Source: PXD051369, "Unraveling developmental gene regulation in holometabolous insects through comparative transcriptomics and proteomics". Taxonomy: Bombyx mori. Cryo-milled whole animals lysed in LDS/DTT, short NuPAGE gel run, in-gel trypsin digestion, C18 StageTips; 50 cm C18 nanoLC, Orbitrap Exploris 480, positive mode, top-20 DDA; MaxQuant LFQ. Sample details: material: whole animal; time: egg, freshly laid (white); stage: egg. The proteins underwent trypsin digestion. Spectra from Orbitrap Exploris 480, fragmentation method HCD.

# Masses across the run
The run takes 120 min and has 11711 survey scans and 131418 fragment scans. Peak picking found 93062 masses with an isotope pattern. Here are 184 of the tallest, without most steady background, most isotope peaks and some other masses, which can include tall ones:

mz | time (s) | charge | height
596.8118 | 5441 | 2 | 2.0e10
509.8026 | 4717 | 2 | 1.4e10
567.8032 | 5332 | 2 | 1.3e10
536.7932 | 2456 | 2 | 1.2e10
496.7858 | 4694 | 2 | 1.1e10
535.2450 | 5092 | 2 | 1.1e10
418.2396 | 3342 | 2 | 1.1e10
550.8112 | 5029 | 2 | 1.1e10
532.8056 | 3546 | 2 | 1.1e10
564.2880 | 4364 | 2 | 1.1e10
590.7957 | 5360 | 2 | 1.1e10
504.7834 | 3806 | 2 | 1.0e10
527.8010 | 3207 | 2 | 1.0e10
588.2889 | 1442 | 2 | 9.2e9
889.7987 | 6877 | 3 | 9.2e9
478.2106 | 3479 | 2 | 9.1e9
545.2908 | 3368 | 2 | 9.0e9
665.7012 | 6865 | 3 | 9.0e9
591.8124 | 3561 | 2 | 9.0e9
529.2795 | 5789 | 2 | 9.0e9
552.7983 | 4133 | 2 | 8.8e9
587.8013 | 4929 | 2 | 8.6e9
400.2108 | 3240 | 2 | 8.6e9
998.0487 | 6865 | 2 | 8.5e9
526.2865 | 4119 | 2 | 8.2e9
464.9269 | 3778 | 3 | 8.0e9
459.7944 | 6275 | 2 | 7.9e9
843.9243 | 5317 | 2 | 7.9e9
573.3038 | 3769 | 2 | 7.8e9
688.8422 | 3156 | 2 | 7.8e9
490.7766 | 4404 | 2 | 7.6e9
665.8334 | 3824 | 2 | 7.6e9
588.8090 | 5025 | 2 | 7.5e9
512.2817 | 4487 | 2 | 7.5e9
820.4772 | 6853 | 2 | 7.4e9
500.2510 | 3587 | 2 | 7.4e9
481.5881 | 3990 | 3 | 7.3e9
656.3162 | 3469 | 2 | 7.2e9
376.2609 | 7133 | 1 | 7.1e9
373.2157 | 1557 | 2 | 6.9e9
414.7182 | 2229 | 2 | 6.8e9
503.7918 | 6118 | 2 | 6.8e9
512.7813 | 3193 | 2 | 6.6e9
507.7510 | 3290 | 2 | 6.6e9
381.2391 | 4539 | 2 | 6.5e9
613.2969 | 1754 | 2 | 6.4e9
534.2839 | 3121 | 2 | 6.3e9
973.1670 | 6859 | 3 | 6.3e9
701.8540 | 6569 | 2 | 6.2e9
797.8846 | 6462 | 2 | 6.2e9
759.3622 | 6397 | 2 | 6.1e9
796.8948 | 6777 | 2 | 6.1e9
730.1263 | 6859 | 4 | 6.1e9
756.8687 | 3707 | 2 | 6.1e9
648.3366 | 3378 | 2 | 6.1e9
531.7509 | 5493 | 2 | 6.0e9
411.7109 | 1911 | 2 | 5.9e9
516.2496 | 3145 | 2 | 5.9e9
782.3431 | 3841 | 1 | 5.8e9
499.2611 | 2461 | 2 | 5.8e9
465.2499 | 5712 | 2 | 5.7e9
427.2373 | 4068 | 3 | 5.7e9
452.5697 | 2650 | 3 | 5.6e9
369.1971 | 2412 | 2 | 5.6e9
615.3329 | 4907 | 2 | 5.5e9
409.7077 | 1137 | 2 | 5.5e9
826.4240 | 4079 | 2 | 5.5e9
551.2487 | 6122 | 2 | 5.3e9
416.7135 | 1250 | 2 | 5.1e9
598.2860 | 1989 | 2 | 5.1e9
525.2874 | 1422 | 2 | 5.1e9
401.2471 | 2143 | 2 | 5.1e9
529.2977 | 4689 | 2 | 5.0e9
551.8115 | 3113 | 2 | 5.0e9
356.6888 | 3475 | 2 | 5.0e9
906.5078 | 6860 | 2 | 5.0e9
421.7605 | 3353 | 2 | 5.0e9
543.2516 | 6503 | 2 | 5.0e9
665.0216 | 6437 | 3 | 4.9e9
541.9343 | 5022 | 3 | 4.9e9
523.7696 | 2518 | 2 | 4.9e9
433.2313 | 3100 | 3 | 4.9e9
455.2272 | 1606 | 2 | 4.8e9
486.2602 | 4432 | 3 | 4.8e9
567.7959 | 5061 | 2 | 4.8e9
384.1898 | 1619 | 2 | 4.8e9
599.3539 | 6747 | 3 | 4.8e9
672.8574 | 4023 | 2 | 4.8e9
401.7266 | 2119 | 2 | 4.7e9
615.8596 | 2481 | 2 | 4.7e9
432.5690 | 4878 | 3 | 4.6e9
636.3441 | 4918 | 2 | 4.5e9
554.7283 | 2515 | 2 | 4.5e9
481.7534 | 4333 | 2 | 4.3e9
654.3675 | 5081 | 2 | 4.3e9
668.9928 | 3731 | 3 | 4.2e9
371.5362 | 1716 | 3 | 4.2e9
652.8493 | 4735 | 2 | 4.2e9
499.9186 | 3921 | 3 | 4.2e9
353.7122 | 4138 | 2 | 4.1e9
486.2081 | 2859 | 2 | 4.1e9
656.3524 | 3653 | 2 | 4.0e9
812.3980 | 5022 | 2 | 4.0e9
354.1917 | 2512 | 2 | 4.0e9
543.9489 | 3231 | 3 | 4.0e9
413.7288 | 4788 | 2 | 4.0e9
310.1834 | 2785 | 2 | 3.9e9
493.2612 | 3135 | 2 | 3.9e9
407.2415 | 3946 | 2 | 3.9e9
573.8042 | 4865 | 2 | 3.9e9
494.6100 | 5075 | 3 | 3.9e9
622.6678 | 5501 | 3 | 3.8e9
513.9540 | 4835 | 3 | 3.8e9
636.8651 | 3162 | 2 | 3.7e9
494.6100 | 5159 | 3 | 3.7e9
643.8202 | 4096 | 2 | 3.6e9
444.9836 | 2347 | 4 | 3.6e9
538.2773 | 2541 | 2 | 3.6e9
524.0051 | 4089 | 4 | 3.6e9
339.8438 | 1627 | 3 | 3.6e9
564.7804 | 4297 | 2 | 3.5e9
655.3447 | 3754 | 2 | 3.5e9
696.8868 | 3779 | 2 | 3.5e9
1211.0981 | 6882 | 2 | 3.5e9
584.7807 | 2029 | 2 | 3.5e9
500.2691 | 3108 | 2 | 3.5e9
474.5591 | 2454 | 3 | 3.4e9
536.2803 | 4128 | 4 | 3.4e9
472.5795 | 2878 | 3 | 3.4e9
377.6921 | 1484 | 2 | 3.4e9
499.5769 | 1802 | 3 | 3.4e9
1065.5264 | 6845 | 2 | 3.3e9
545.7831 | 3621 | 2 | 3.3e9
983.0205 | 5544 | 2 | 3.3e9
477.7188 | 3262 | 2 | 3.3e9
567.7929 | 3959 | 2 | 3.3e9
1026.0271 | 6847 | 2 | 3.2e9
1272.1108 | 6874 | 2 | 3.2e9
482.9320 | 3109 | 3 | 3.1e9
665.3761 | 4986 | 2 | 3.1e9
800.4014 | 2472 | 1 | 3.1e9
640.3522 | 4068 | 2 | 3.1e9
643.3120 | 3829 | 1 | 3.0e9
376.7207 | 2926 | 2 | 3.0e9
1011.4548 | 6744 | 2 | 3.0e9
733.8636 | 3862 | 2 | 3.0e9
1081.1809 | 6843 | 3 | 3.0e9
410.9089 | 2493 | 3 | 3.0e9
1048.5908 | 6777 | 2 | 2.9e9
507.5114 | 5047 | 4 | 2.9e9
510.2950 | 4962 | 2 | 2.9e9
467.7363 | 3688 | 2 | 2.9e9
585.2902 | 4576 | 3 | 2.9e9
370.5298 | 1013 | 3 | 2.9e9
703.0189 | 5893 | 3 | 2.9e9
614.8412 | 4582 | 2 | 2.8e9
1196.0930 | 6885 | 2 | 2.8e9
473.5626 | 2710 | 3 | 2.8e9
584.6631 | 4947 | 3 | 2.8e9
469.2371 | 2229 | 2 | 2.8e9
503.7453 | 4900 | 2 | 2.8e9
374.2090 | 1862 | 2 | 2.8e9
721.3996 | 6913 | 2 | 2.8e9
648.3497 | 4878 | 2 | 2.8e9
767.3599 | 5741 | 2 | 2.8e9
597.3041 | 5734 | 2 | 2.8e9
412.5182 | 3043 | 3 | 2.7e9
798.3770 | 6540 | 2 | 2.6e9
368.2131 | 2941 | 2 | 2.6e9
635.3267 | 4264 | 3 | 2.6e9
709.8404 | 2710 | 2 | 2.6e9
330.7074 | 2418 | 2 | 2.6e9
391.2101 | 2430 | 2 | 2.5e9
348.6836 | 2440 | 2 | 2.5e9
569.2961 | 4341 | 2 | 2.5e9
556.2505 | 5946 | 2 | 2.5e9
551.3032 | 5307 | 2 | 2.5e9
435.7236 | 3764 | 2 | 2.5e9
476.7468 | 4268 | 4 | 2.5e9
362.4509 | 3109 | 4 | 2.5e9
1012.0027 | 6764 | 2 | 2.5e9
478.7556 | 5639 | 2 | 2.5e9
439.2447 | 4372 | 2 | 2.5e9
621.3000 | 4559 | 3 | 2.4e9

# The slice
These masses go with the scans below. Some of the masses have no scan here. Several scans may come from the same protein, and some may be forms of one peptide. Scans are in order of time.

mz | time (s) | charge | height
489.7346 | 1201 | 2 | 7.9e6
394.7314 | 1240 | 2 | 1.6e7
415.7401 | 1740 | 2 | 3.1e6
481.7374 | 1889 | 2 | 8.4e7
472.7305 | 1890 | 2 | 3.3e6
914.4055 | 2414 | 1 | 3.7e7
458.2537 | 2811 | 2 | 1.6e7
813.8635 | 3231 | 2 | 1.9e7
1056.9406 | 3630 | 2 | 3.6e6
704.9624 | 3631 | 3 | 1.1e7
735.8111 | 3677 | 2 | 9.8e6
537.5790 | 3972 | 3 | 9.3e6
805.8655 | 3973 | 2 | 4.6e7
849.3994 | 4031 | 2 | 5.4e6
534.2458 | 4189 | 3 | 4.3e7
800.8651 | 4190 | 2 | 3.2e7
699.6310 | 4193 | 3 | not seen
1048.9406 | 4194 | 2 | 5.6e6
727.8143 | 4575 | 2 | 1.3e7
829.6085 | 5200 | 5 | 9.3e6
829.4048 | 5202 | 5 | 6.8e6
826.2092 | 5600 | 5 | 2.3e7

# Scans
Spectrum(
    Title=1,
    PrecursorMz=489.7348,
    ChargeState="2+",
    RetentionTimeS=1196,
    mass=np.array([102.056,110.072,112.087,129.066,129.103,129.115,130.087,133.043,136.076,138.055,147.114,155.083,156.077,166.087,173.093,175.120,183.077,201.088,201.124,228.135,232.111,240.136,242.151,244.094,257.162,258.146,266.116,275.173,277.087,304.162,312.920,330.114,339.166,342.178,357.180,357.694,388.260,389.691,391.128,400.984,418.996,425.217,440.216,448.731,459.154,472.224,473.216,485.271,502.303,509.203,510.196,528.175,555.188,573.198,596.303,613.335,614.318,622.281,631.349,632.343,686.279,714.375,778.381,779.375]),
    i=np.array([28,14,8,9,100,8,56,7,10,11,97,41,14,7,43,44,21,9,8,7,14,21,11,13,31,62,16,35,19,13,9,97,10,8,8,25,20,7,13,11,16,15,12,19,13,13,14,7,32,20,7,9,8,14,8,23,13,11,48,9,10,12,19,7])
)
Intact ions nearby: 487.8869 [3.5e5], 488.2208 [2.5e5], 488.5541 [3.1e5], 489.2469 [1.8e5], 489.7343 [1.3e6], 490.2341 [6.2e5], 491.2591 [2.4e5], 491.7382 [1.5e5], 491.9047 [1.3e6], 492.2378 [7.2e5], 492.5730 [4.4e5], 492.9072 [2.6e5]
First choice: EAM(ox)ENIQK [0.99]
Fragment annotation: 102.056: a1; 129.103: y1-H2O; 130.087: y1-NH3; 147.114: y1; 173.093: a2; 183.077: b2-H2O; 201.088: b2; 228.135: int. NI; 242.151: int. IQ; 244.094: int. EN; 257.162: y2-H2O; 258.146: y2-NH3; 275.173: y2; 277.087: int. M(ox)E; 330.114: b3-H2O; 357.180: int. ENI; 357.694: y6-CH4SO²⁺; 388.260: y3; 389.691: y6²⁺; 391.128: int. M(ox)EN; 425.217: y7²⁺; 459.154: b4-H2O; 485.271: y4-NH3; 502.303: y4; 573.198: b5-H2O; 613.335: y5-H2O; 614.318: y5-NH3; 631.349: y5; 686.279: b6-H2O; 778.381: y6

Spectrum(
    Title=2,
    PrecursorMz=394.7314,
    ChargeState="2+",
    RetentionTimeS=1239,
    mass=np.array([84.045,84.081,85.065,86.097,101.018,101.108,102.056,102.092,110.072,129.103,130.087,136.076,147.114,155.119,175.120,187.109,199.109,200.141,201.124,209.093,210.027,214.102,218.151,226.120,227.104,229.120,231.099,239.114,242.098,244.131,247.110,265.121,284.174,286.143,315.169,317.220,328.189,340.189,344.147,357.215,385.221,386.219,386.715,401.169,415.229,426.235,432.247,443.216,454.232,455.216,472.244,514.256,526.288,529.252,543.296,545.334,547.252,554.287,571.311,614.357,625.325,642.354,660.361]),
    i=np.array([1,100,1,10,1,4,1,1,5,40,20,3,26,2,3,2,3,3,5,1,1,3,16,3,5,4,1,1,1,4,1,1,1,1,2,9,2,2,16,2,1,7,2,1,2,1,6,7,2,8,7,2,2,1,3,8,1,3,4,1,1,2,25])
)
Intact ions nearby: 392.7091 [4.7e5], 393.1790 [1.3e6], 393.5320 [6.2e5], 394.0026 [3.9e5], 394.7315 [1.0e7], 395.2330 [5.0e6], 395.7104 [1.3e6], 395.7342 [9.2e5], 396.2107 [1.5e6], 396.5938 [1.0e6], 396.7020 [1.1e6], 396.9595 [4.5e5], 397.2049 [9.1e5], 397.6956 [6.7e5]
First choice: KDIDVAK [0.99]
Fragment annotation: 84.081: imm. K-NH3; 86.097: imm. L/I; 101.108: a1; 129.103: y1-H2O; 130.087: y1-NH3; 147.114: y1; 200.141: y2-H2O; 201.124: y2-NH3; 218.151: y2; 226.120: b2-H2O; 227.104: b2-NH3; 229.120: int. DI; 244.131: b2; 286.143: int. DVA; 317.220: y3; 328.189: int. IDV; 340.189: b3-NH3; 344.147: int. DID; 357.215: b3; 386.219: p-NH3²⁺; 432.247: y4; 443.216: int. DIDV; 454.232: b4-H2O; 455.216: b4-NH3; 472.244: b4; 545.334: y5; 554.287: b5-NH3; 571.311: b5; 614.357: a6; 625.325: b6-NH3; 642.354: b6; 660.361: y6

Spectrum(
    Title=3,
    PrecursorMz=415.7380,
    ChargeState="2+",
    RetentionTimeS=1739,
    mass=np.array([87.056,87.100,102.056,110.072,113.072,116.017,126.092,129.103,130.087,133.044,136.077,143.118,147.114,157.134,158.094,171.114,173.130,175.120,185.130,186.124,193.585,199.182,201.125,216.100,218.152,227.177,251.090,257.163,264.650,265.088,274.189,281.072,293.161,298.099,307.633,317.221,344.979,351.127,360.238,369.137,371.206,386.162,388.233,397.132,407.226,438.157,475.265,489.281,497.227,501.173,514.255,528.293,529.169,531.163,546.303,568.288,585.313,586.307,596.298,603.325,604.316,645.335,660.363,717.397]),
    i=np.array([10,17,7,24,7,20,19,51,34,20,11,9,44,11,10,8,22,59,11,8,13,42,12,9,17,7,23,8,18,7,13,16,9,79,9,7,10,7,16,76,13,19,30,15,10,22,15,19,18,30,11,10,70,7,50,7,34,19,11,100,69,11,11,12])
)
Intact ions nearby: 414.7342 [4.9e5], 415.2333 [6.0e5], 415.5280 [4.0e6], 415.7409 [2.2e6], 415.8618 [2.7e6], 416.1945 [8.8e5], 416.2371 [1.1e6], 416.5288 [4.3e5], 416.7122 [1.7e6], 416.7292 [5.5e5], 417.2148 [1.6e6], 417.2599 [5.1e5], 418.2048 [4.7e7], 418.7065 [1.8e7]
Relative to scan 2, the neutral mass is about 42.01 Da heavier. Shared peaks include that scan's y1, y2, y3 and y6. Moved by the same mass: that scan's b4 to 514.255.
First choice: (ac)-KDIDVAK [0.85]
Fragment annotation: 129.103: y1-H2O; 130.087: y1-NH3; 143.118: a1; 147.114: y1; 171.114: b1; 201.125: y2-NH3; 218.152: y2; 317.221: y3; 407.226: p-NH3²⁺; 497.227: b4-NH3; 514.255: b4; 596.298: b5-NH3; 660.363: y6

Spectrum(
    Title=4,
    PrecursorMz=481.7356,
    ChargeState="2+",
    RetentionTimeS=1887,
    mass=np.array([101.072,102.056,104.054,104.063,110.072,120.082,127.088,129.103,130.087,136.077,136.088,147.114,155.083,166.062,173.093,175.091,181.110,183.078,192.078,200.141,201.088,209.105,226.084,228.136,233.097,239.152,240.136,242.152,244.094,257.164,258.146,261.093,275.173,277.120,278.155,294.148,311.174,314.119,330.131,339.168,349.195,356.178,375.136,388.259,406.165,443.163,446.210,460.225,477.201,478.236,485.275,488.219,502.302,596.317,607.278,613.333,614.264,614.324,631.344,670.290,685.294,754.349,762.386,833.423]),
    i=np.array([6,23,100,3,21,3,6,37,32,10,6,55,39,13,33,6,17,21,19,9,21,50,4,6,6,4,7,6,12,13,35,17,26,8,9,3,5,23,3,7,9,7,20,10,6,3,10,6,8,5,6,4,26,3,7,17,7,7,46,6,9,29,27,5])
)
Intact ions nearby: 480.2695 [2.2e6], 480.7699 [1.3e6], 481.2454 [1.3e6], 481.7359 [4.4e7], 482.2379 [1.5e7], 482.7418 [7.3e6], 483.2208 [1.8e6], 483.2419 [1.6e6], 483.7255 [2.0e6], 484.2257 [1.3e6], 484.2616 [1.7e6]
Against scan 1, this peptide measures about 16.00 Da lighter. Recurring here: that scan's b2, y1, y2, y3, y4 and y5. Moved by the same mass: that scan's y6 to 762.386.
First choice: EAMENIQK [0.99]
Fragment annotation: 101.072: imm. Q; 102.056: a1; 104.054: imm. M; 129.103: y1-H2O; 130.087: y1-NH3; 147.114: y1; 173.093: a2; 183.078: b2-H2O; 200.141: int. NI-CO; 201.088: b2; 226.084: int. EN-H2O; 228.136: int. NI; 233.097: int. ME-CO; 242.152: int. IQ; 244.094: int. EN; 257.164: y2-H2O; 258.146: y2-NH3; 261.093: int. ME; 275.173: y2; 314.119: b3-H2O; 375.136: int. MEN; 388.259: y3; 443.163: b4-H2O; 485.275: y4-NH3; 488.219: int. MENI; 502.302: y4; 613.333: y5-H2O; 614.324: y5-NH3; 631.344: y5; 670.290: b6-H2O; 762.386: y6; 833.423: y7
Further peaks fit a co-eluting peptide: AHFEEAMK, charge 2, m/z 481.73; its peaks: 209.105: b2; 278.155: y2; 349.195: y3; 478.236: y4; 607.278: y5; 614.264: b5; 685.294: b6; 754.349: y6

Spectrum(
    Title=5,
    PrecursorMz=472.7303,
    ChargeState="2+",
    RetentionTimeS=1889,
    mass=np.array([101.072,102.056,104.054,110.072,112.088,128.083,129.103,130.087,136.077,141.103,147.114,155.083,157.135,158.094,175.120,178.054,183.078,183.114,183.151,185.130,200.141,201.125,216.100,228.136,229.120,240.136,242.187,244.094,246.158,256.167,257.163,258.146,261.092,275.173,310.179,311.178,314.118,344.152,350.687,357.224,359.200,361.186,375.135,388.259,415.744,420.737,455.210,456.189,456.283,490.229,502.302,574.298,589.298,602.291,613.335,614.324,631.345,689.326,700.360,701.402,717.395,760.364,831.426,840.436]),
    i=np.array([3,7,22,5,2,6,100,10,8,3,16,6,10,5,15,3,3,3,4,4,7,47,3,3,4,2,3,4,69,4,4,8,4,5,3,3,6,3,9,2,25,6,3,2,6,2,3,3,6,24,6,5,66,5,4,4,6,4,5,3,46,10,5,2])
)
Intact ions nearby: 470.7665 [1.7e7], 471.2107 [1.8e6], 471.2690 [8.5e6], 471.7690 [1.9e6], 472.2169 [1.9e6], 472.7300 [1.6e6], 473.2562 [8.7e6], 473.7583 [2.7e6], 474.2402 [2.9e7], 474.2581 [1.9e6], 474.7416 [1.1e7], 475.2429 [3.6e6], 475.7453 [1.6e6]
First choice: (pyro)-EAMENIQK [0.40]
Fragment annotation: 101.072: imm. Q; 102.056: imm. E; 104.054: imm. M; 129.103: y1-H2O; 130.087: y1-NH3; 147.114: y1; 155.083: a2; 183.078: b2; 257.163: y2-H2O; 258.146: y2-NH3; 275.173: y2; 314.118: b3; 388.259: y3; 502.302: y4; 613.335: y5-H2O; 614.324: y5-NH3; 631.345: y5

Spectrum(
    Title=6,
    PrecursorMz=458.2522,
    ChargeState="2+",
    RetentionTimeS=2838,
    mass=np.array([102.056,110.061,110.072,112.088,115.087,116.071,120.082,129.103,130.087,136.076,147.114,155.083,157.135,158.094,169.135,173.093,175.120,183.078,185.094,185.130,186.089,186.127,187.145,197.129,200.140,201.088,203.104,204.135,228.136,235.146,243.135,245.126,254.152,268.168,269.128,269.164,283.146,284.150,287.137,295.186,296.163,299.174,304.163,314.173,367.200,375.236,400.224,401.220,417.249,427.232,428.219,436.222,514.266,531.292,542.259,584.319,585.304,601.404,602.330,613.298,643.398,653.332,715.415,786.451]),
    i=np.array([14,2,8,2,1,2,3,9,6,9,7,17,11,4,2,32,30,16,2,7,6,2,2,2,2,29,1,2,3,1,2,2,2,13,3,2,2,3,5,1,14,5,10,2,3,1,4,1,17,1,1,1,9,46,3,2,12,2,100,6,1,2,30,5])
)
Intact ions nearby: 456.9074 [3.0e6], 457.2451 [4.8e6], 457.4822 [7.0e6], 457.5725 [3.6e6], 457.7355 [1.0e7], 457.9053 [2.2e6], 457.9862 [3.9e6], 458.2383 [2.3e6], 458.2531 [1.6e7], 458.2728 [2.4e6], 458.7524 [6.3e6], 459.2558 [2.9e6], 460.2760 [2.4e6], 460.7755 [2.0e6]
First choice: EAIANLER [0.99]
Fragment annotation: 102.056: a1; 112.088: imm. R-NH3; 157.135: int. AI-CO; 158.094: y1-NH3; 173.093: a2; 175.120: y1; 183.078: b2-H2O; 185.130: int. AI; 186.089: int. AN; 200.140: int. NL-CO; 201.088: b2; 228.136: int. NL; 243.135: int. LE; 287.137: y2-NH3; 296.163: b3-H2O; 299.174: int. IAN; 304.163: y2; 314.173: b3; 367.200: b4-H2O; 400.224: y3-NH3; 417.249: y3; 428.219: int. ANLE; 514.266: y4-NH3; 531.292: y4; 584.319: y5-H2O; 585.304: y5-NH3; 602.330: y5; 715.415: y6; 786.451: y7

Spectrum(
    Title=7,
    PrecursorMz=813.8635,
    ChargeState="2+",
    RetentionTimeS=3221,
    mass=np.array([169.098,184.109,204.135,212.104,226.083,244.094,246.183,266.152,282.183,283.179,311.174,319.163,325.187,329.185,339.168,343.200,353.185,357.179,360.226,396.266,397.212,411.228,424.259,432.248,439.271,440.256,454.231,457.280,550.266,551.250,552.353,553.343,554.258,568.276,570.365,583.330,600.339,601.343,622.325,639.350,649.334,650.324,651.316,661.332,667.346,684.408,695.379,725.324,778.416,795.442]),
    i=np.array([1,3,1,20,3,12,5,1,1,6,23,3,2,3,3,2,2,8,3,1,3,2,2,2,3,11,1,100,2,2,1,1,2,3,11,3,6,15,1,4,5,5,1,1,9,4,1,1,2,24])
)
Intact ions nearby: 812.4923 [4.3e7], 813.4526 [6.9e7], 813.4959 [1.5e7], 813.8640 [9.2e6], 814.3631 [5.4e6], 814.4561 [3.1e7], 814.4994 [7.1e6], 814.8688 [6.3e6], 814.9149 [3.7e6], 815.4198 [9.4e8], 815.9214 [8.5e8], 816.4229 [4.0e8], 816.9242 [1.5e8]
First choice: LC(cam)DEEAALTSTGM(ox)GR [0.60]
Fragment annotation: 725.324: y7

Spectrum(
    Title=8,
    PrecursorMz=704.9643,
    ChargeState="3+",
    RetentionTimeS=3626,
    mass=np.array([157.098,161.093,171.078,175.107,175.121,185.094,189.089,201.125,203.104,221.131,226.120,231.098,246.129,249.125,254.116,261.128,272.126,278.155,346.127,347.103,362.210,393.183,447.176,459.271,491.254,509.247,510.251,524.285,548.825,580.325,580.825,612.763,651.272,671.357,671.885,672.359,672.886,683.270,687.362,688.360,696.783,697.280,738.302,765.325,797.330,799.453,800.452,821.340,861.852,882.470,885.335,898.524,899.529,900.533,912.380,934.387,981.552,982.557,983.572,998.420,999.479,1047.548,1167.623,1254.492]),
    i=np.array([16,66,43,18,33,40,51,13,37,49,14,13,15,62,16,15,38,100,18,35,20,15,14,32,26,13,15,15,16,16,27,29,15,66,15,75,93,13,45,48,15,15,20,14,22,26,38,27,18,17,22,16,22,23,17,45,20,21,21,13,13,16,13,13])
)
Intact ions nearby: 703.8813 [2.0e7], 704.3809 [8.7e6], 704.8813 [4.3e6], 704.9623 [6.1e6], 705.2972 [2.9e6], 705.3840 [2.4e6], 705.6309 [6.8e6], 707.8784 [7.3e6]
First choice: STTTEDIDDHLM(ox)SEEDMK [0.99]
Fragment annotation: 161.093: a2; 171.078: b2-H2O; 189.089: b2; 261.128: y2-NH3; 272.126: b3-H2O; 278.155: y2; 346.127: int. TED; 393.183: y3; 447.176: int. TTED; 651.272: y5; 683.270: y11²⁺; 738.302: y6; 797.330: y13²⁺; 821.340: y7-CH4SO; 861.852: y14²⁺; 885.335: y7; 912.380: y15²⁺; 998.420: y8
Further peaks fit a co-eluting peptide: TFIM(ox)VKPDGVQR, charge 2, m/z 703.88; its peaks: 175.121: y1; 249.125: b2; 362.210: b3; 459.271: y4; 509.247: b4; 671.357: y6; 799.453: y7

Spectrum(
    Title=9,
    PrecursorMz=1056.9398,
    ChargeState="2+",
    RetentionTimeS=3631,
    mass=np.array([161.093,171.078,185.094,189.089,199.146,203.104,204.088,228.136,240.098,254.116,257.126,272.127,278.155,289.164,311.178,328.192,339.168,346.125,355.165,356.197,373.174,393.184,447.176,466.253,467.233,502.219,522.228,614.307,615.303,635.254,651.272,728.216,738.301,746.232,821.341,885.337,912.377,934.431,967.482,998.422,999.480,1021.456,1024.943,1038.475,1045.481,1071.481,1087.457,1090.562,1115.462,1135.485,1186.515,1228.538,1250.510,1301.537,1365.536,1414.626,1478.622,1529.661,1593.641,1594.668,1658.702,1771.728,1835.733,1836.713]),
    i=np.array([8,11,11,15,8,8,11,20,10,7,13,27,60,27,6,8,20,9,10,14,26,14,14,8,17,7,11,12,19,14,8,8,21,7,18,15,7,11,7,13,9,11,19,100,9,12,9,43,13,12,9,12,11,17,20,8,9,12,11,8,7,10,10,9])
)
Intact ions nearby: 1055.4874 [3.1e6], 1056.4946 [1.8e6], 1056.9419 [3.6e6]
Same neutral mass as scan 8, at another charge and at about the same time. Shared peaks include that scan's b2, y2, y3, y5, y6, y7, y8 and y15²⁺.
First choice: STTTEDIDDHLM(ox)SEEDMK [0.99]
Fragment annotation: 161.093: a2; 171.078: b2-H2O; 189.089: b2; 272.127: b3-H2O; 278.155: y2; 346.125: int. TED; 373.174: b4-H2O; 393.184: y3; 447.176: int. TTED; 502.219: b5-H2O; 522.228: y4; 635.254: b6; 651.272: y5; 738.301: y6; 821.341: y7-CH4SO; 885.337: y7; 912.377: y15²⁺; 934.431: y8-CH4SO; 998.422: y8; 1024.943: p-CH4SO²⁺; 1071.481: y9-CH4SO; 1087.457: a10; 1115.462: b10; 1135.485: y9; 1186.515: y10-CH4SO; 1228.538: b11; 1250.510: y10; 1301.537: y11-CH4SO; 1365.536: y11; 1414.626: y12-CH4SO; 1478.622: y12; 1529.661: y13-CH4SO; 1593.641: y13; 1658.702: y14-CH4SO; 1771.728: b16-CH4SO; 1835.733: b16

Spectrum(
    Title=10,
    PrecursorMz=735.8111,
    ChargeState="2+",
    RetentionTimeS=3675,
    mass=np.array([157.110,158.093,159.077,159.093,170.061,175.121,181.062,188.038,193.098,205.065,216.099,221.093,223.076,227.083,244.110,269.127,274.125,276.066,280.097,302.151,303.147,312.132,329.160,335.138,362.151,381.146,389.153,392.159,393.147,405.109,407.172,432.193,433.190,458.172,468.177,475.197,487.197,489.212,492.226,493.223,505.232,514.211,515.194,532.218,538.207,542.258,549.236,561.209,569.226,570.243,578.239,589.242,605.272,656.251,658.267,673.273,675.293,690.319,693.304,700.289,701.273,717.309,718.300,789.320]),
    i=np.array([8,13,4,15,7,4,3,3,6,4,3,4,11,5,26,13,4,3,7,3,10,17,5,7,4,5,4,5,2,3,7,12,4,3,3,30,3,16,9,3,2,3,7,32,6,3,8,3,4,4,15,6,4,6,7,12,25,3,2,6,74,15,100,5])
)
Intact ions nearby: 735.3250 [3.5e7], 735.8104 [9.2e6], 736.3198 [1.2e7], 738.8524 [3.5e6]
First choice: LC(cam)DEEAALTSTGM(ox)G [0.90]
Fragment annotation: 159.077: y2-CH4SO; 205.065: y2-H2O; 216.099: y3-CH4SO; 223.076: y2; 274.125: b2; 280.097: y3; 381.146: y4; 389.153: b3; 468.177: y5; 505.232: y6-CH4SO; 569.226: y6; 789.320: b7

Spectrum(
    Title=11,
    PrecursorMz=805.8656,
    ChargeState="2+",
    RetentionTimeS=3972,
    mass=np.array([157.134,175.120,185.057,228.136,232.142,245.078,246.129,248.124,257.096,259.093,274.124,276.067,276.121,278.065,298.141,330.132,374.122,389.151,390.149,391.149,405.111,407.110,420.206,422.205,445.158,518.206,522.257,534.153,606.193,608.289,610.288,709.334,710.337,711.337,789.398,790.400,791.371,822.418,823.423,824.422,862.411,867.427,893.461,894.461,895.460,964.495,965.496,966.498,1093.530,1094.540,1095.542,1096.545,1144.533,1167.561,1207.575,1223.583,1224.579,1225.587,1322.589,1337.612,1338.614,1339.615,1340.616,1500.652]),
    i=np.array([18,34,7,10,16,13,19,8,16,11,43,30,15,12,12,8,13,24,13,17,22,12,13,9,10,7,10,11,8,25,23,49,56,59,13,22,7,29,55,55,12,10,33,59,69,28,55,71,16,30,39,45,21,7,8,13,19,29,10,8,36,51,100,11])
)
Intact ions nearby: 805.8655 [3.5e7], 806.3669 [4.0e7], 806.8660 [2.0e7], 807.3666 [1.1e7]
Against scan 10, this peptide measures about 140.11 Da heavier. Shared peaks include that scan's b2 and b3. Moved by the same mass: scan 10's y3 to 420.206 (y4 here), y5 to 608.289 (y6 here), y6 to 709.334 (y7 here).
First choice: LC(cam)DEEAALTSTGMGR [0.99]
Fragment annotation: 175.120: y1; 232.142: y2; 246.129: a2; 274.124: b2; 330.132: int. EEA; 374.122: int. DEE; 389.151: b3; 405.111: int. C(cam)DE; 420.206: y4; 445.158: int. DEEA; 534.153: int. C(cam)DEE; 608.289: y6; 709.334: y7; 822.418: y8; 893.461: y9; 964.495: y10; 1093.530: y11; 1337.612: y13

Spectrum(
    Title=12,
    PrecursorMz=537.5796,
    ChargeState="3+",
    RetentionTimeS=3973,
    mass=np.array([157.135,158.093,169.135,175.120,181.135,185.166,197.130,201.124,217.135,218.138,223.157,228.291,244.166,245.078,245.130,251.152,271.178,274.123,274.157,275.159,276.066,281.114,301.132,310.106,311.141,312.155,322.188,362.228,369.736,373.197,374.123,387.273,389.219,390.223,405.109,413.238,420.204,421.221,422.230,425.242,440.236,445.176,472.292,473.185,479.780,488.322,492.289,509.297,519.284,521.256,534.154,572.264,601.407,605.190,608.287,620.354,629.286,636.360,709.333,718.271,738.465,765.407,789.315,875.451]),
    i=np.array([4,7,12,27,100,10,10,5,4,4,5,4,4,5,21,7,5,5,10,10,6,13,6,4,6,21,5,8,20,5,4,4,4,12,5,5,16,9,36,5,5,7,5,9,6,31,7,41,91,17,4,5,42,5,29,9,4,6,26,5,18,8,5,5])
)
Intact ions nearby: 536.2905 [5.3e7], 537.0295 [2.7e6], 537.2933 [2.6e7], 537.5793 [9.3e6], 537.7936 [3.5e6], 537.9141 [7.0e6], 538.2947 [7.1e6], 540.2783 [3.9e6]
The same neutral mass as scan 11, in a different charge state and at about the same time. The peaks in common include scan 11's b2, y1, y4, y6 and y7.
First choice: LC(cam)DEEAALTSTGMGR [0.99]
Fragment annotation: 158.093: y1-NH3; 175.120: y1; 274.123: b2; 420.204: y4; 521.256: y5; 608.287: y6; 709.333: y7; 718.271: b6; 789.315: b7; 875.451: y9-H2O

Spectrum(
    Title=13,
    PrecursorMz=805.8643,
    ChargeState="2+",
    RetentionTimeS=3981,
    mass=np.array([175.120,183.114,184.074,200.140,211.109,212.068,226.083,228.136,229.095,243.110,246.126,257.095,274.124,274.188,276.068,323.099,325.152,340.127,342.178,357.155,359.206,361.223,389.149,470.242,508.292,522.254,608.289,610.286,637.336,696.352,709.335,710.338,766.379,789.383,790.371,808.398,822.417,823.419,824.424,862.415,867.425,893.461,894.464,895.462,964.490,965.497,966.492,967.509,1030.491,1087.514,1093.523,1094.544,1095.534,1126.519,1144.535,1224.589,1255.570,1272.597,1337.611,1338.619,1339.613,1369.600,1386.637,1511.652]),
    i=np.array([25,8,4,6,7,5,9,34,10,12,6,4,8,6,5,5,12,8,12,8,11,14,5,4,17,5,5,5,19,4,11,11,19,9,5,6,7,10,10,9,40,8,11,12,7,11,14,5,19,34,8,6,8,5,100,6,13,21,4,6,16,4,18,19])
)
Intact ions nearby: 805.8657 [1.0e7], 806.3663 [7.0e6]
Same precursor as scan 11 and at about the same time. The peaks in common include that scan's y1, y6, y7, y8, y9, y10, y11 and y13.
First choice: LC(cam)DEEAALTSTGMGR [0.90]
Fragment annotation: 175.120: y1; 246.126: a2; 274.124: b2; 389.149: b3; 608.289: y6; 709.335: y7; 822.417: y8; 893.461: y9; 964.490: y10; 1093.523: y11; 1337.611: y13; 1338.619: y13 M+1

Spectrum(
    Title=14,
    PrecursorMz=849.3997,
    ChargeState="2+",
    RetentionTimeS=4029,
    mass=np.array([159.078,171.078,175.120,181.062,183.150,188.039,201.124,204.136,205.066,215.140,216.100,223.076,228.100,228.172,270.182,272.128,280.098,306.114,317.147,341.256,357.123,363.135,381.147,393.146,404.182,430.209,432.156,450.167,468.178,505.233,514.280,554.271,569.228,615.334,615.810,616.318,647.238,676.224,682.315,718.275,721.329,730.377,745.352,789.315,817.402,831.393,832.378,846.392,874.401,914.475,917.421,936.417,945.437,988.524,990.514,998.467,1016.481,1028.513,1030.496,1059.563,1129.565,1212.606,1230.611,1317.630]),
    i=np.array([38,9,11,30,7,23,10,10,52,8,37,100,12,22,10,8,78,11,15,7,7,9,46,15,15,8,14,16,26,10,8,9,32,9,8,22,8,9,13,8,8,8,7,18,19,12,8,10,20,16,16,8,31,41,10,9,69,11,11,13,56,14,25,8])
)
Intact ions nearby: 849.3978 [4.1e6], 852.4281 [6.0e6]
Relative to scan 10, the neutral mass is about 227.18 Da heavier. The peaks in common include that scan's y2, y3, y4, y5 and y6. Moved by the same mass: scan 10's b3 to 616.318 (b5 here), b7 to 1016.481 (b9 here).
First choice: VKLC(cam)DEEAALTSTGM(ox)G [0.90]
Fragment annotation: 159.078: y2-CH4SO; 205.066: y2-H2O; 215.140: int. LT; 216.100: y3-CH4SO; 223.076: y2; 228.172: b2; 272.128: int. EAA; 280.098: y3; 306.114: int. TGM(ox); 317.147: y4-CH4SO; 341.256: b3; 363.135: y4-H2O; 381.147: y4; 393.146: int. STGM(ox); 404.182: y5-CH4SO; 450.167: y5-H2O; 468.178: y5; 569.228: y6; 615.810: b11²⁺; 616.318: b5; 682.315: y7; 745.352: b6; 874.401: b7; 945.437: b8; 998.467: b9-H2O; 1016.481: b9; 1129.565: b10; 1212.606: b11-H2O; 1230.611: b11; 1317.630: b12

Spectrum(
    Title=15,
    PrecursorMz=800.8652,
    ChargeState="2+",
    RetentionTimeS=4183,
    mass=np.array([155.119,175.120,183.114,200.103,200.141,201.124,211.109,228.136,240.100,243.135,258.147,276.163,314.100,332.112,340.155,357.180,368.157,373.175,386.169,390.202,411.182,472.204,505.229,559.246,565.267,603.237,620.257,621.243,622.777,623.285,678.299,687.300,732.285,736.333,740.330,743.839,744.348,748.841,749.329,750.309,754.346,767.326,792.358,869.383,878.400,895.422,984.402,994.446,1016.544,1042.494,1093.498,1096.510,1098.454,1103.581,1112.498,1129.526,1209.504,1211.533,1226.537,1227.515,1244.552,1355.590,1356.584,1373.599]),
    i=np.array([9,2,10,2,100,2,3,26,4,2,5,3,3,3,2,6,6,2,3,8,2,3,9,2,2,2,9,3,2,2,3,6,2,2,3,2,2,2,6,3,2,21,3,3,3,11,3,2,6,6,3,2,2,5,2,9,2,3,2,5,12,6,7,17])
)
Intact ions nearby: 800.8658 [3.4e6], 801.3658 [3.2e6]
First choice: NIEDSFKFDDNEK [0.99]
Fragment annotation: 200.141: a2; 211.109: b2-NH3; 228.136: b2; 243.135: int. IE; 258.147: y2-H2O; 314.100: int. EDS-H2O; 332.112: int. EDS; 340.155: b3-NH3; 357.180: b3; 373.175: y3-NH3; 390.202: y3; 472.204: b4; 505.229: y4; 559.246: b5; 565.267: y9²⁺; 603.237: y5-NH3; 620.257: y5; 622.777: y10²⁺; 623.285: y10²⁺ M+1; 678.299: y11-H2O²⁺; 687.300: y11²⁺; 743.839: y12²⁺; 767.326: y6; 792.358: p-NH3²⁺; 878.400: y7-NH3; 895.422: y7; 1042.494: y8; 1096.510: b9; 1112.498: y9-NH3; 1129.526: y9; 1211.533: b10; 1226.537: y10-H2O; 1227.515: y10-NH3; 1244.552: y10; 1355.590: y11-H2O; 1356.584: y11-H2O M+1; 1373.599: y11

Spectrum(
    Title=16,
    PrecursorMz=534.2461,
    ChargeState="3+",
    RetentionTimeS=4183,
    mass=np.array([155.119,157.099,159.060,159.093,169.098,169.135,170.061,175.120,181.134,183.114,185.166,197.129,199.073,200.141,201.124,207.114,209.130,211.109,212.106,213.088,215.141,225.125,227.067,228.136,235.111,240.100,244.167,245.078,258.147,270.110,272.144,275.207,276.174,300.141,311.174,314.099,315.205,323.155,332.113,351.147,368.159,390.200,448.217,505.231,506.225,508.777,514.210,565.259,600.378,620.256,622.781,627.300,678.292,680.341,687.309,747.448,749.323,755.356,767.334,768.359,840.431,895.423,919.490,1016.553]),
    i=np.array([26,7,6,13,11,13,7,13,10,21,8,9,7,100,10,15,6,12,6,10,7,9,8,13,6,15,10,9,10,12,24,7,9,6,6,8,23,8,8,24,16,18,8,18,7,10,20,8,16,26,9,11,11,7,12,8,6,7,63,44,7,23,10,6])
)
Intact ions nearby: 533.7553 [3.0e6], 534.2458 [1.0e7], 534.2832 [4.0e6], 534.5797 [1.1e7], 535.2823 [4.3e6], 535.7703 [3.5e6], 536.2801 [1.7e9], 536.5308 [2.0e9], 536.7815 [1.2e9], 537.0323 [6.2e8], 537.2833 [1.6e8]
The same neutral mass as scan 15, in a different charge state and at about the same time. The peaks in common include that scan's y3, y4, y5, y6, y7, y9²⁺, y10²⁺ and y11²⁺.
First choice: NIEDSFKFDDNEK [0.99]
Fragment annotation: 200.141: a2; 211.109: b2-NH3; 228.136: b2; 258.147: y2-H2O; 314.099: int. EDS-H2O; 332.113: int. EDS; 390.200: y3; 448.217: y7²⁺; 505.231: y4; 506.225: int. KFDD; 565.259: y9²⁺; 620.256: y5; 622.781: y10²⁺; 678.292: y11-H2O²⁺; 687.309: y11²⁺; 749.323: y6-H2O; 767.334: y6; 895.423: y7
Further peaks fit a co-eluting peptide: EQQISPGDFPDIKK, charge 3, m/z 534.61; its peaks: 600.378: y5; 747.448: y6; 919.490: y8; 1016.553: y9

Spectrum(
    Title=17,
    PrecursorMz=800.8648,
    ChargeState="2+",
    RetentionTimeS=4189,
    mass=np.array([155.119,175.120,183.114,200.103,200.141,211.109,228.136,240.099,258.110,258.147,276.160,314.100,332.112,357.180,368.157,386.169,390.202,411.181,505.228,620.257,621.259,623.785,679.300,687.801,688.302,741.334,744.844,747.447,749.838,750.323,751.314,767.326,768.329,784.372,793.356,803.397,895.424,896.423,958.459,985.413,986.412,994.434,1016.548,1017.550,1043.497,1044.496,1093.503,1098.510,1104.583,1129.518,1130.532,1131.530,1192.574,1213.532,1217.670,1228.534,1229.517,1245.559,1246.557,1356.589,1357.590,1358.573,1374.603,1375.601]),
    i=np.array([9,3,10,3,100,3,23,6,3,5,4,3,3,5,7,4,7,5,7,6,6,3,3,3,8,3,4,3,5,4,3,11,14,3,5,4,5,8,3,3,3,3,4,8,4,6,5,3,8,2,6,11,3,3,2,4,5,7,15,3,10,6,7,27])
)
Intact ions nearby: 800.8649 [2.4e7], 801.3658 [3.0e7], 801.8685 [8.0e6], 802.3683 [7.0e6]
The same precursor as scan 15 and at about the same time. The peaks in common include scan 15's b2, b3, y3, y4, y5, y6, y7 and y9.
First choice: NIEDSFKFDDNEK [0.99]
Fragment annotation: 200.141: a2; 211.109: b2-NH3; 228.136: b2; 258.147: y2-H2O; 276.160: y2; 314.100: int. EDS-H2O; 332.112: int. EDS; 357.180: b3; 390.202: y3; 505.228: y4; 620.257: y5; 688.302: b6-H2O; 767.326: y6; 895.424: y7; 1129.518: y9

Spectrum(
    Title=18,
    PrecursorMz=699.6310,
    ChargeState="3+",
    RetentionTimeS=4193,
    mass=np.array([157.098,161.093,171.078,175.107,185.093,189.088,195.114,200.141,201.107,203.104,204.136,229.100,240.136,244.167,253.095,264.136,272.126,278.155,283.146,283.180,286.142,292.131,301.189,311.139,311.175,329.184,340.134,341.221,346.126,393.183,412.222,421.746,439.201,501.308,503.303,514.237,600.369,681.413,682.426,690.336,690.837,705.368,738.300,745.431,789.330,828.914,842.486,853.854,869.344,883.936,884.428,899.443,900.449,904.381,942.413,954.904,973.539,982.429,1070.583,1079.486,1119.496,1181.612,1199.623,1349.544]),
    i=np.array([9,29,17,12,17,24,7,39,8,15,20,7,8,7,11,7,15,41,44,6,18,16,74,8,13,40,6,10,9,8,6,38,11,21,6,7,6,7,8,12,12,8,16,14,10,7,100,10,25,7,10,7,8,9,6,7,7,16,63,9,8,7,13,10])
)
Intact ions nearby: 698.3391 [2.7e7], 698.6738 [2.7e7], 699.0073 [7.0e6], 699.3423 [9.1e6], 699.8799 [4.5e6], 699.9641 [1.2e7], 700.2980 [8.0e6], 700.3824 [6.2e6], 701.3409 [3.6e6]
Relative to scan 9, the neutral mass is about 15.99 Da lighter. The peaks in common include scan 9's b2, y2, y3 and y6. Moved by the same mass, divided by the ion's charge: scan 9's y7 to 869.344, y8 to 982.429, y9 to 1119.496, y11 to 1349.544, y15²⁺ to 904.381.
First choice: STTTEDIDDHLMSEEDMK [0.99]
Fragment annotation: 161.093: a2; 171.078: b2-H2O; 189.088: b2; 272.126: b3-H2O; 278.155: y2; 346.126: int. TED; 393.183: y3; 738.300: y6; 789.330: y13²⁺; 853.854: y14²⁺; 869.344: y7; 904.381: y15²⁺; 954.904: y16²⁺; 982.429: y8; 1119.496: y9; 1349.544: y11

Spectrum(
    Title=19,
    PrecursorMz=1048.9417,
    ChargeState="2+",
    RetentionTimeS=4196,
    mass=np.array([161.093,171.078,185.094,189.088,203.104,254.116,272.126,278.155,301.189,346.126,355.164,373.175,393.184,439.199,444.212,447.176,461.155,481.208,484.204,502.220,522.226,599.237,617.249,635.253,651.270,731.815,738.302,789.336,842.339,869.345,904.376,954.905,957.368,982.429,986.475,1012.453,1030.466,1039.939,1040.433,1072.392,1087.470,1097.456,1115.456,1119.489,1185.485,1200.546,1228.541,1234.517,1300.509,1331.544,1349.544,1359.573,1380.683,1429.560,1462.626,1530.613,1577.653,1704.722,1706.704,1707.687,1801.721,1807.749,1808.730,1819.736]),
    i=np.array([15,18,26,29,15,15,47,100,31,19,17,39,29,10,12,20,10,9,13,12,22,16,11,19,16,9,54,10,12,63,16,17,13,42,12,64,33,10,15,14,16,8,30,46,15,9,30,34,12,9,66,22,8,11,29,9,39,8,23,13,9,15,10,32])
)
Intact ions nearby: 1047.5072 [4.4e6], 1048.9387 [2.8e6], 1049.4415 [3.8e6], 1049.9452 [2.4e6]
The same neutral mass as scan 18, at another charge and at about the same time. Recurring here: that scan's y6, y7, y8, y9, y11, y13²⁺, y15²⁺ and y16²⁺.
First choice: STTTEDIDDHLMSEEDMK [0.99]
Fragment annotation: 161.093: a2; 171.078: b2-H2O; 185.094: int. TT-H2O; 189.088: b2; 203.104: int. TT; 272.126: b3-H2O; 278.155: y2; 346.126: int. TED; 373.175: b4-H2O; 393.184: y3; 447.176: int. TTED; 461.155: int. SEED; 481.208: int. IDDH; 502.220: b5-H2O; 522.226: y4; 617.249: b6-H2O; 635.253: b6; 651.270: y5; 731.815: y12²⁺; 738.302: y6; 789.336: y13²⁺; 869.345: y7; 904.376: y15²⁺; 954.905: y16²⁺; 982.429: y8; 1039.939: p-H2O²⁺; 1040.433: p-NH3²⁺; 1097.456: b10-H2O; 1115.456: b10; 1119.489: y9; 1200.546: a11; 1228.541: b11; 1234.517: y10; 1331.544: y11-H2O; 1349.544: y11; 1359.573: b12; 1462.626: y12; 1577.653: y13; 1706.704: y14; 1801.721: b16-H2O; 1807.749: y15; 1819.736: b16

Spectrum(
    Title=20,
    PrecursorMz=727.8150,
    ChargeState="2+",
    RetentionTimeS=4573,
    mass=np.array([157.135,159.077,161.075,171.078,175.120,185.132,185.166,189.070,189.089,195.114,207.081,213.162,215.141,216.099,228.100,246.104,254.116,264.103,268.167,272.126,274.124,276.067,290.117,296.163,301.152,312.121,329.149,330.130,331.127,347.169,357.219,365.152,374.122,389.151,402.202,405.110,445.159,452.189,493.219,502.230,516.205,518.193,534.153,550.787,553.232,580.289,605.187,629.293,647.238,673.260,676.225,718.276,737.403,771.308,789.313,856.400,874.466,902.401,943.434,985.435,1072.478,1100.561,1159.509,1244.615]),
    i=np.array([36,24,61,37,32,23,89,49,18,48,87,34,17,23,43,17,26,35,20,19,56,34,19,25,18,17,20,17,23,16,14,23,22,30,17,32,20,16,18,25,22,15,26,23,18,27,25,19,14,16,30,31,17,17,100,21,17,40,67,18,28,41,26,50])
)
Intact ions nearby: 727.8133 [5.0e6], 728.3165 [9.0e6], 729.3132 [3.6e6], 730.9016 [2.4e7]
Compared with scan 10, the neutral mass is about 15.99 Da lighter. Recurring here: that scan's b2, b3 and b7. Shifted by that mass: that scan's y2 to 207.081, y3 to 264.103, y4 to 365.152, y5 to 452.189, y6 to 553.232.
First choice: LC(cam)DEEAALTSTGMG [0.99]
Fragment annotation: 189.070: y2-H2O; 207.081: y2; 254.116: int. EAA-H2O; 264.103: y3; 272.126: int. EAA; 274.124: b2; 290.117: int. TGM; 312.121: int. EEA-H2O; 330.130: int. EEA; 365.152: y4; 374.122: int. DEE; 389.151: b3; 405.110: int. C(cam)DE; 445.159: int. DEEA; 452.189: y5; 518.193: b4; 534.153: int. C(cam)DEE; 553.232: y6; 647.238: b5; 718.276: b6; 771.308: b7-H2O; 789.313: b7; 902.401: b8; 985.435: b9-H2O; 1072.478: b10-H2O

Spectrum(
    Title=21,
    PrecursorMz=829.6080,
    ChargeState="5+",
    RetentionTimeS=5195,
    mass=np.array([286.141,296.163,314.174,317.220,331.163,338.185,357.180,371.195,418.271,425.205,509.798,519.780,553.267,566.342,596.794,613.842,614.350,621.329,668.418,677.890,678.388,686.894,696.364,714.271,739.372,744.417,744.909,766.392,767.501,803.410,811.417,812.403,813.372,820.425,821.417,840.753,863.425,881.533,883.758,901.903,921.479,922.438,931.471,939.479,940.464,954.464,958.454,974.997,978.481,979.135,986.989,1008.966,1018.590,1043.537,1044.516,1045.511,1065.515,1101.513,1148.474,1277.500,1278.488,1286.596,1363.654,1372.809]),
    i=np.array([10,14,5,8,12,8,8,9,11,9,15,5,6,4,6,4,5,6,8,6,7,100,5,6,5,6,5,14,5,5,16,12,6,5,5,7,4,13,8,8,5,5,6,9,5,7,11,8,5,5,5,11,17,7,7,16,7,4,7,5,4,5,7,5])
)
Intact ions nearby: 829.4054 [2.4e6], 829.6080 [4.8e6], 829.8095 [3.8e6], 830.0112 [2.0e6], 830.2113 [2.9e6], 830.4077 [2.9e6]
First choice: EALEQIHQNFGNLESM(ox)SLHASTSDDPGSIHNVHLTVAK picked at isotope +1 [0.85]
Fragment annotation: 296.163: b3-H2O; 314.174: b3; 317.220: y3; 338.185: int. SLH; 357.180: int. NLE; 371.195: int. LEQ; 418.271: y4; 425.205: b4-H2O; 509.798: y9²⁺; 553.267: b5-H2O; 566.342: y10²⁺; 596.794: b10-H2O²⁺; 668.418: y6; 677.890: y13-H2O²⁺; 678.388: y13-NH3²⁺; 686.894: y13²⁺; 739.372: b13-NH3²⁺; 744.417: y14²⁺; 803.410: b7-H2O; 812.403: b14²⁺; 821.417: b7; 840.753: y24³⁺; 881.533: y8; 883.758: y25³⁺; 931.471: b8-H2O; 939.479: y18²⁺; 974.997: y19²⁺; 978.481: y28³⁺; 1018.590: y9; 1043.537: y20²⁺; 1045.511: b9-H2O; 1065.515: y30³⁺; 1363.654: b12-H2O

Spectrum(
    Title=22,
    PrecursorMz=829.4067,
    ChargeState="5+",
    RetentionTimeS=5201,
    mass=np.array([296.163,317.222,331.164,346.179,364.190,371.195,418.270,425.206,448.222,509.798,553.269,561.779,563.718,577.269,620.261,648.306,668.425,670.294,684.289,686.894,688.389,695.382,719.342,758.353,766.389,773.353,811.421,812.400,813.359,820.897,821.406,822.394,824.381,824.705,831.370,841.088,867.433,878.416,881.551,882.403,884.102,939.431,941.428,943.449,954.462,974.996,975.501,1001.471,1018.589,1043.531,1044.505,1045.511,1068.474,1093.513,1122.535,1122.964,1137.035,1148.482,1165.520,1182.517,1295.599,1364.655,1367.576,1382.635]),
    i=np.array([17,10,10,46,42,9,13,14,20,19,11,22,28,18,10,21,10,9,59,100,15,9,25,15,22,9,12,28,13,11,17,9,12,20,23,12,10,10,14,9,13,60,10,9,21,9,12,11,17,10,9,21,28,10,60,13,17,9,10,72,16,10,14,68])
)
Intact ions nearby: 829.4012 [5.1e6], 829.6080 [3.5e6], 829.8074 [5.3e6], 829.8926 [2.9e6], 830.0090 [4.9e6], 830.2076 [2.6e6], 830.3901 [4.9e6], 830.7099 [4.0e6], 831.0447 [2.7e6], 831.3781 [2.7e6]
First choice: EALEQIHQNFGNLESM(ox)SLHASTSDDPGSIHNVHLTVAK [0.60]
Fragment annotation: 296.163: b3-H2O; 317.222: y3; 371.195: int. LEQ; 418.270: y4; 425.206: b4-H2O; 509.798: y9²⁺; 553.269: b5-H2O; 686.894: y13²⁺; 812.400: b14²⁺; 974.996: y19²⁺; 975.501: y19²⁺ M+1; 1018.589: y9; 1043.531: y20²⁺; 1045.511: b9-H2O
Further peaks fit a co-eluting peptide: IYSINEGYAAEWDK, charge 2, m/z 829.89; its peaks: 364.190: b3; 448.222: y3; 577.269: y4; 648.306: y5; 719.342: y6; 882.403: y7; 939.431: y8; 1068.474: y9; 1182.517: y10; 1295.599: y11; 1382.635: y12

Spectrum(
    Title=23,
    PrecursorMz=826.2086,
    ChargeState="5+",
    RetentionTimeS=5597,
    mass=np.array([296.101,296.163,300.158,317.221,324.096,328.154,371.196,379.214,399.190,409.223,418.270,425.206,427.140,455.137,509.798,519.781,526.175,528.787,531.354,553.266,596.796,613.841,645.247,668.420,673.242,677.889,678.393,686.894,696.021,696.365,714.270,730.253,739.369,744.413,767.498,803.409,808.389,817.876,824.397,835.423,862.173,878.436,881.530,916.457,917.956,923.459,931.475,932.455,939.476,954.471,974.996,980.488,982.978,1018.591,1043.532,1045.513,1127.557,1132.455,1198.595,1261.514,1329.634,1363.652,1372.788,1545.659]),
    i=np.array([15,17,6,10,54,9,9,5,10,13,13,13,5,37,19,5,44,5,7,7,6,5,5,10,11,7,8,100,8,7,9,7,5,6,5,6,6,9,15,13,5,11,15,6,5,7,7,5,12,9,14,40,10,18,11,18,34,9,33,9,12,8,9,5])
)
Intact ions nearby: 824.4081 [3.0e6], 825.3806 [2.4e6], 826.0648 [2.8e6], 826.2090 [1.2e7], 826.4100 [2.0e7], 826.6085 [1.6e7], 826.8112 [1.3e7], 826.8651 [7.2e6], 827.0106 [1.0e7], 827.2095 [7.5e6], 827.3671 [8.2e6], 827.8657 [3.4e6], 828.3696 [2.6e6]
First choice: EALEQIHQNFGNLESMSLHASTSDDPGSIHNVHLTVAK [0.90]
Fragment annotation: 296.163: b3-H2O; 317.221: y3; 371.196: int. LEQ; 379.214: int. QIH; 409.223: int. SLHA; 418.270: y4; 425.206: b4-H2O; 509.798: y9²⁺; 531.354: y5; 553.266: b5-H2O; 596.796: b10-H2O²⁺; 668.420: y6; 677.889: y13-H2O²⁺; 678.393: y13-NH3²⁺; 686.894: y13²⁺; 696.021: y20³⁺; 739.369: b13-NH3²⁺; 744.413: y14²⁺; 803.409: b7-H2O; 835.423: y24³⁺; 878.436: y25³⁺; 881.530: y8; 931.475: b8-H2O; 932.455: b8-NH3; 939.476: y18²⁺; 974.996: y19²⁺; 1018.591: y9; 1043.532: y20²⁺; 1045.513: b9-H2O; 1363.652: b12-H2O; 1372.788: y13

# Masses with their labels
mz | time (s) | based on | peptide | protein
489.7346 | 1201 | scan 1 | EAM(ox)ENIQK | vmp90
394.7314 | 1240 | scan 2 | KDIDVAK | vmp90
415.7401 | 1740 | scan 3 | (ac)-KDIDVAK | vmp90
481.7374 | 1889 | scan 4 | EAMENIQK | vmp90
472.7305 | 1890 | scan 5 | (pyro)-EAMENIQK (only a guess) | vmp90, if the peptide is right
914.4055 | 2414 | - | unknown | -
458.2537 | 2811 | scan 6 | EAIANLER | vmp90
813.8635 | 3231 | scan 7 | LC(cam)DEEAALTSTGM(ox)GR (uncertain) | vmp90, if the peptide is right
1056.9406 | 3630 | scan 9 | STTTEDIDDHLM(ox)SEEDMK | vmp90
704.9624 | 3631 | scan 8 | STTTEDIDDHLM(ox)SEEDMK | vmp90
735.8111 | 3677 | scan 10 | LC(cam)DEEAALTSTGM(ox)G | vmp90
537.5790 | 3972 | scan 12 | LC(cam)DEEAALTSTGMGR | vmp90
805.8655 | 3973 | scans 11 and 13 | LC(cam)DEEAALTSTGMGR | vmp90
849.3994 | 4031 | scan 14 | VKLC(cam)DEEAALTSTGM(ox)G | vmp90
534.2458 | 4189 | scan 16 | NIEDSFKFDDNEK | vmp90
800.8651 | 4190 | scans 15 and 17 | NIEDSFKFDDNEK | vmp90
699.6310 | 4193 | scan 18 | STTTEDIDDHLMSEEDMK | vmp90
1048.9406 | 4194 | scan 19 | STTTEDIDDHLMSEEDMK | vmp90
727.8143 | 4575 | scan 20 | LC(cam)DEEAALTSTGMG | vmp90
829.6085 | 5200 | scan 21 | EALEQIHQNFGNLESM(ox)SLHASTSDDPGSIHNVHLTVAK picked at isotope +1 | vmp90
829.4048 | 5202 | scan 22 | EALEQIHQNFGNLESM(ox)SLHASTSDDPGSIHNVHLTVAK (uncertain) | vmp90, if the peptide is right
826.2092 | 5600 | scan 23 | EALEQIHQNFGNLESMSLHASTSDDPGSIHNVHLTVAK | vmp90

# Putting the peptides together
- Scans 1, 2, 3, 4, 6, 8, 9, 10, 11, 12, 13, 14, 15, 16, 17, 18, 19, 20, 21 and 23: 9 peptides of Vitelline membrane protein P90 (vmp90, R4I4E8). These scans cover residues 108-142, 150-157, 186-230, 241-248 and 255-267 of its 719 residues. Scans 5, 7 and 22 may belong here too.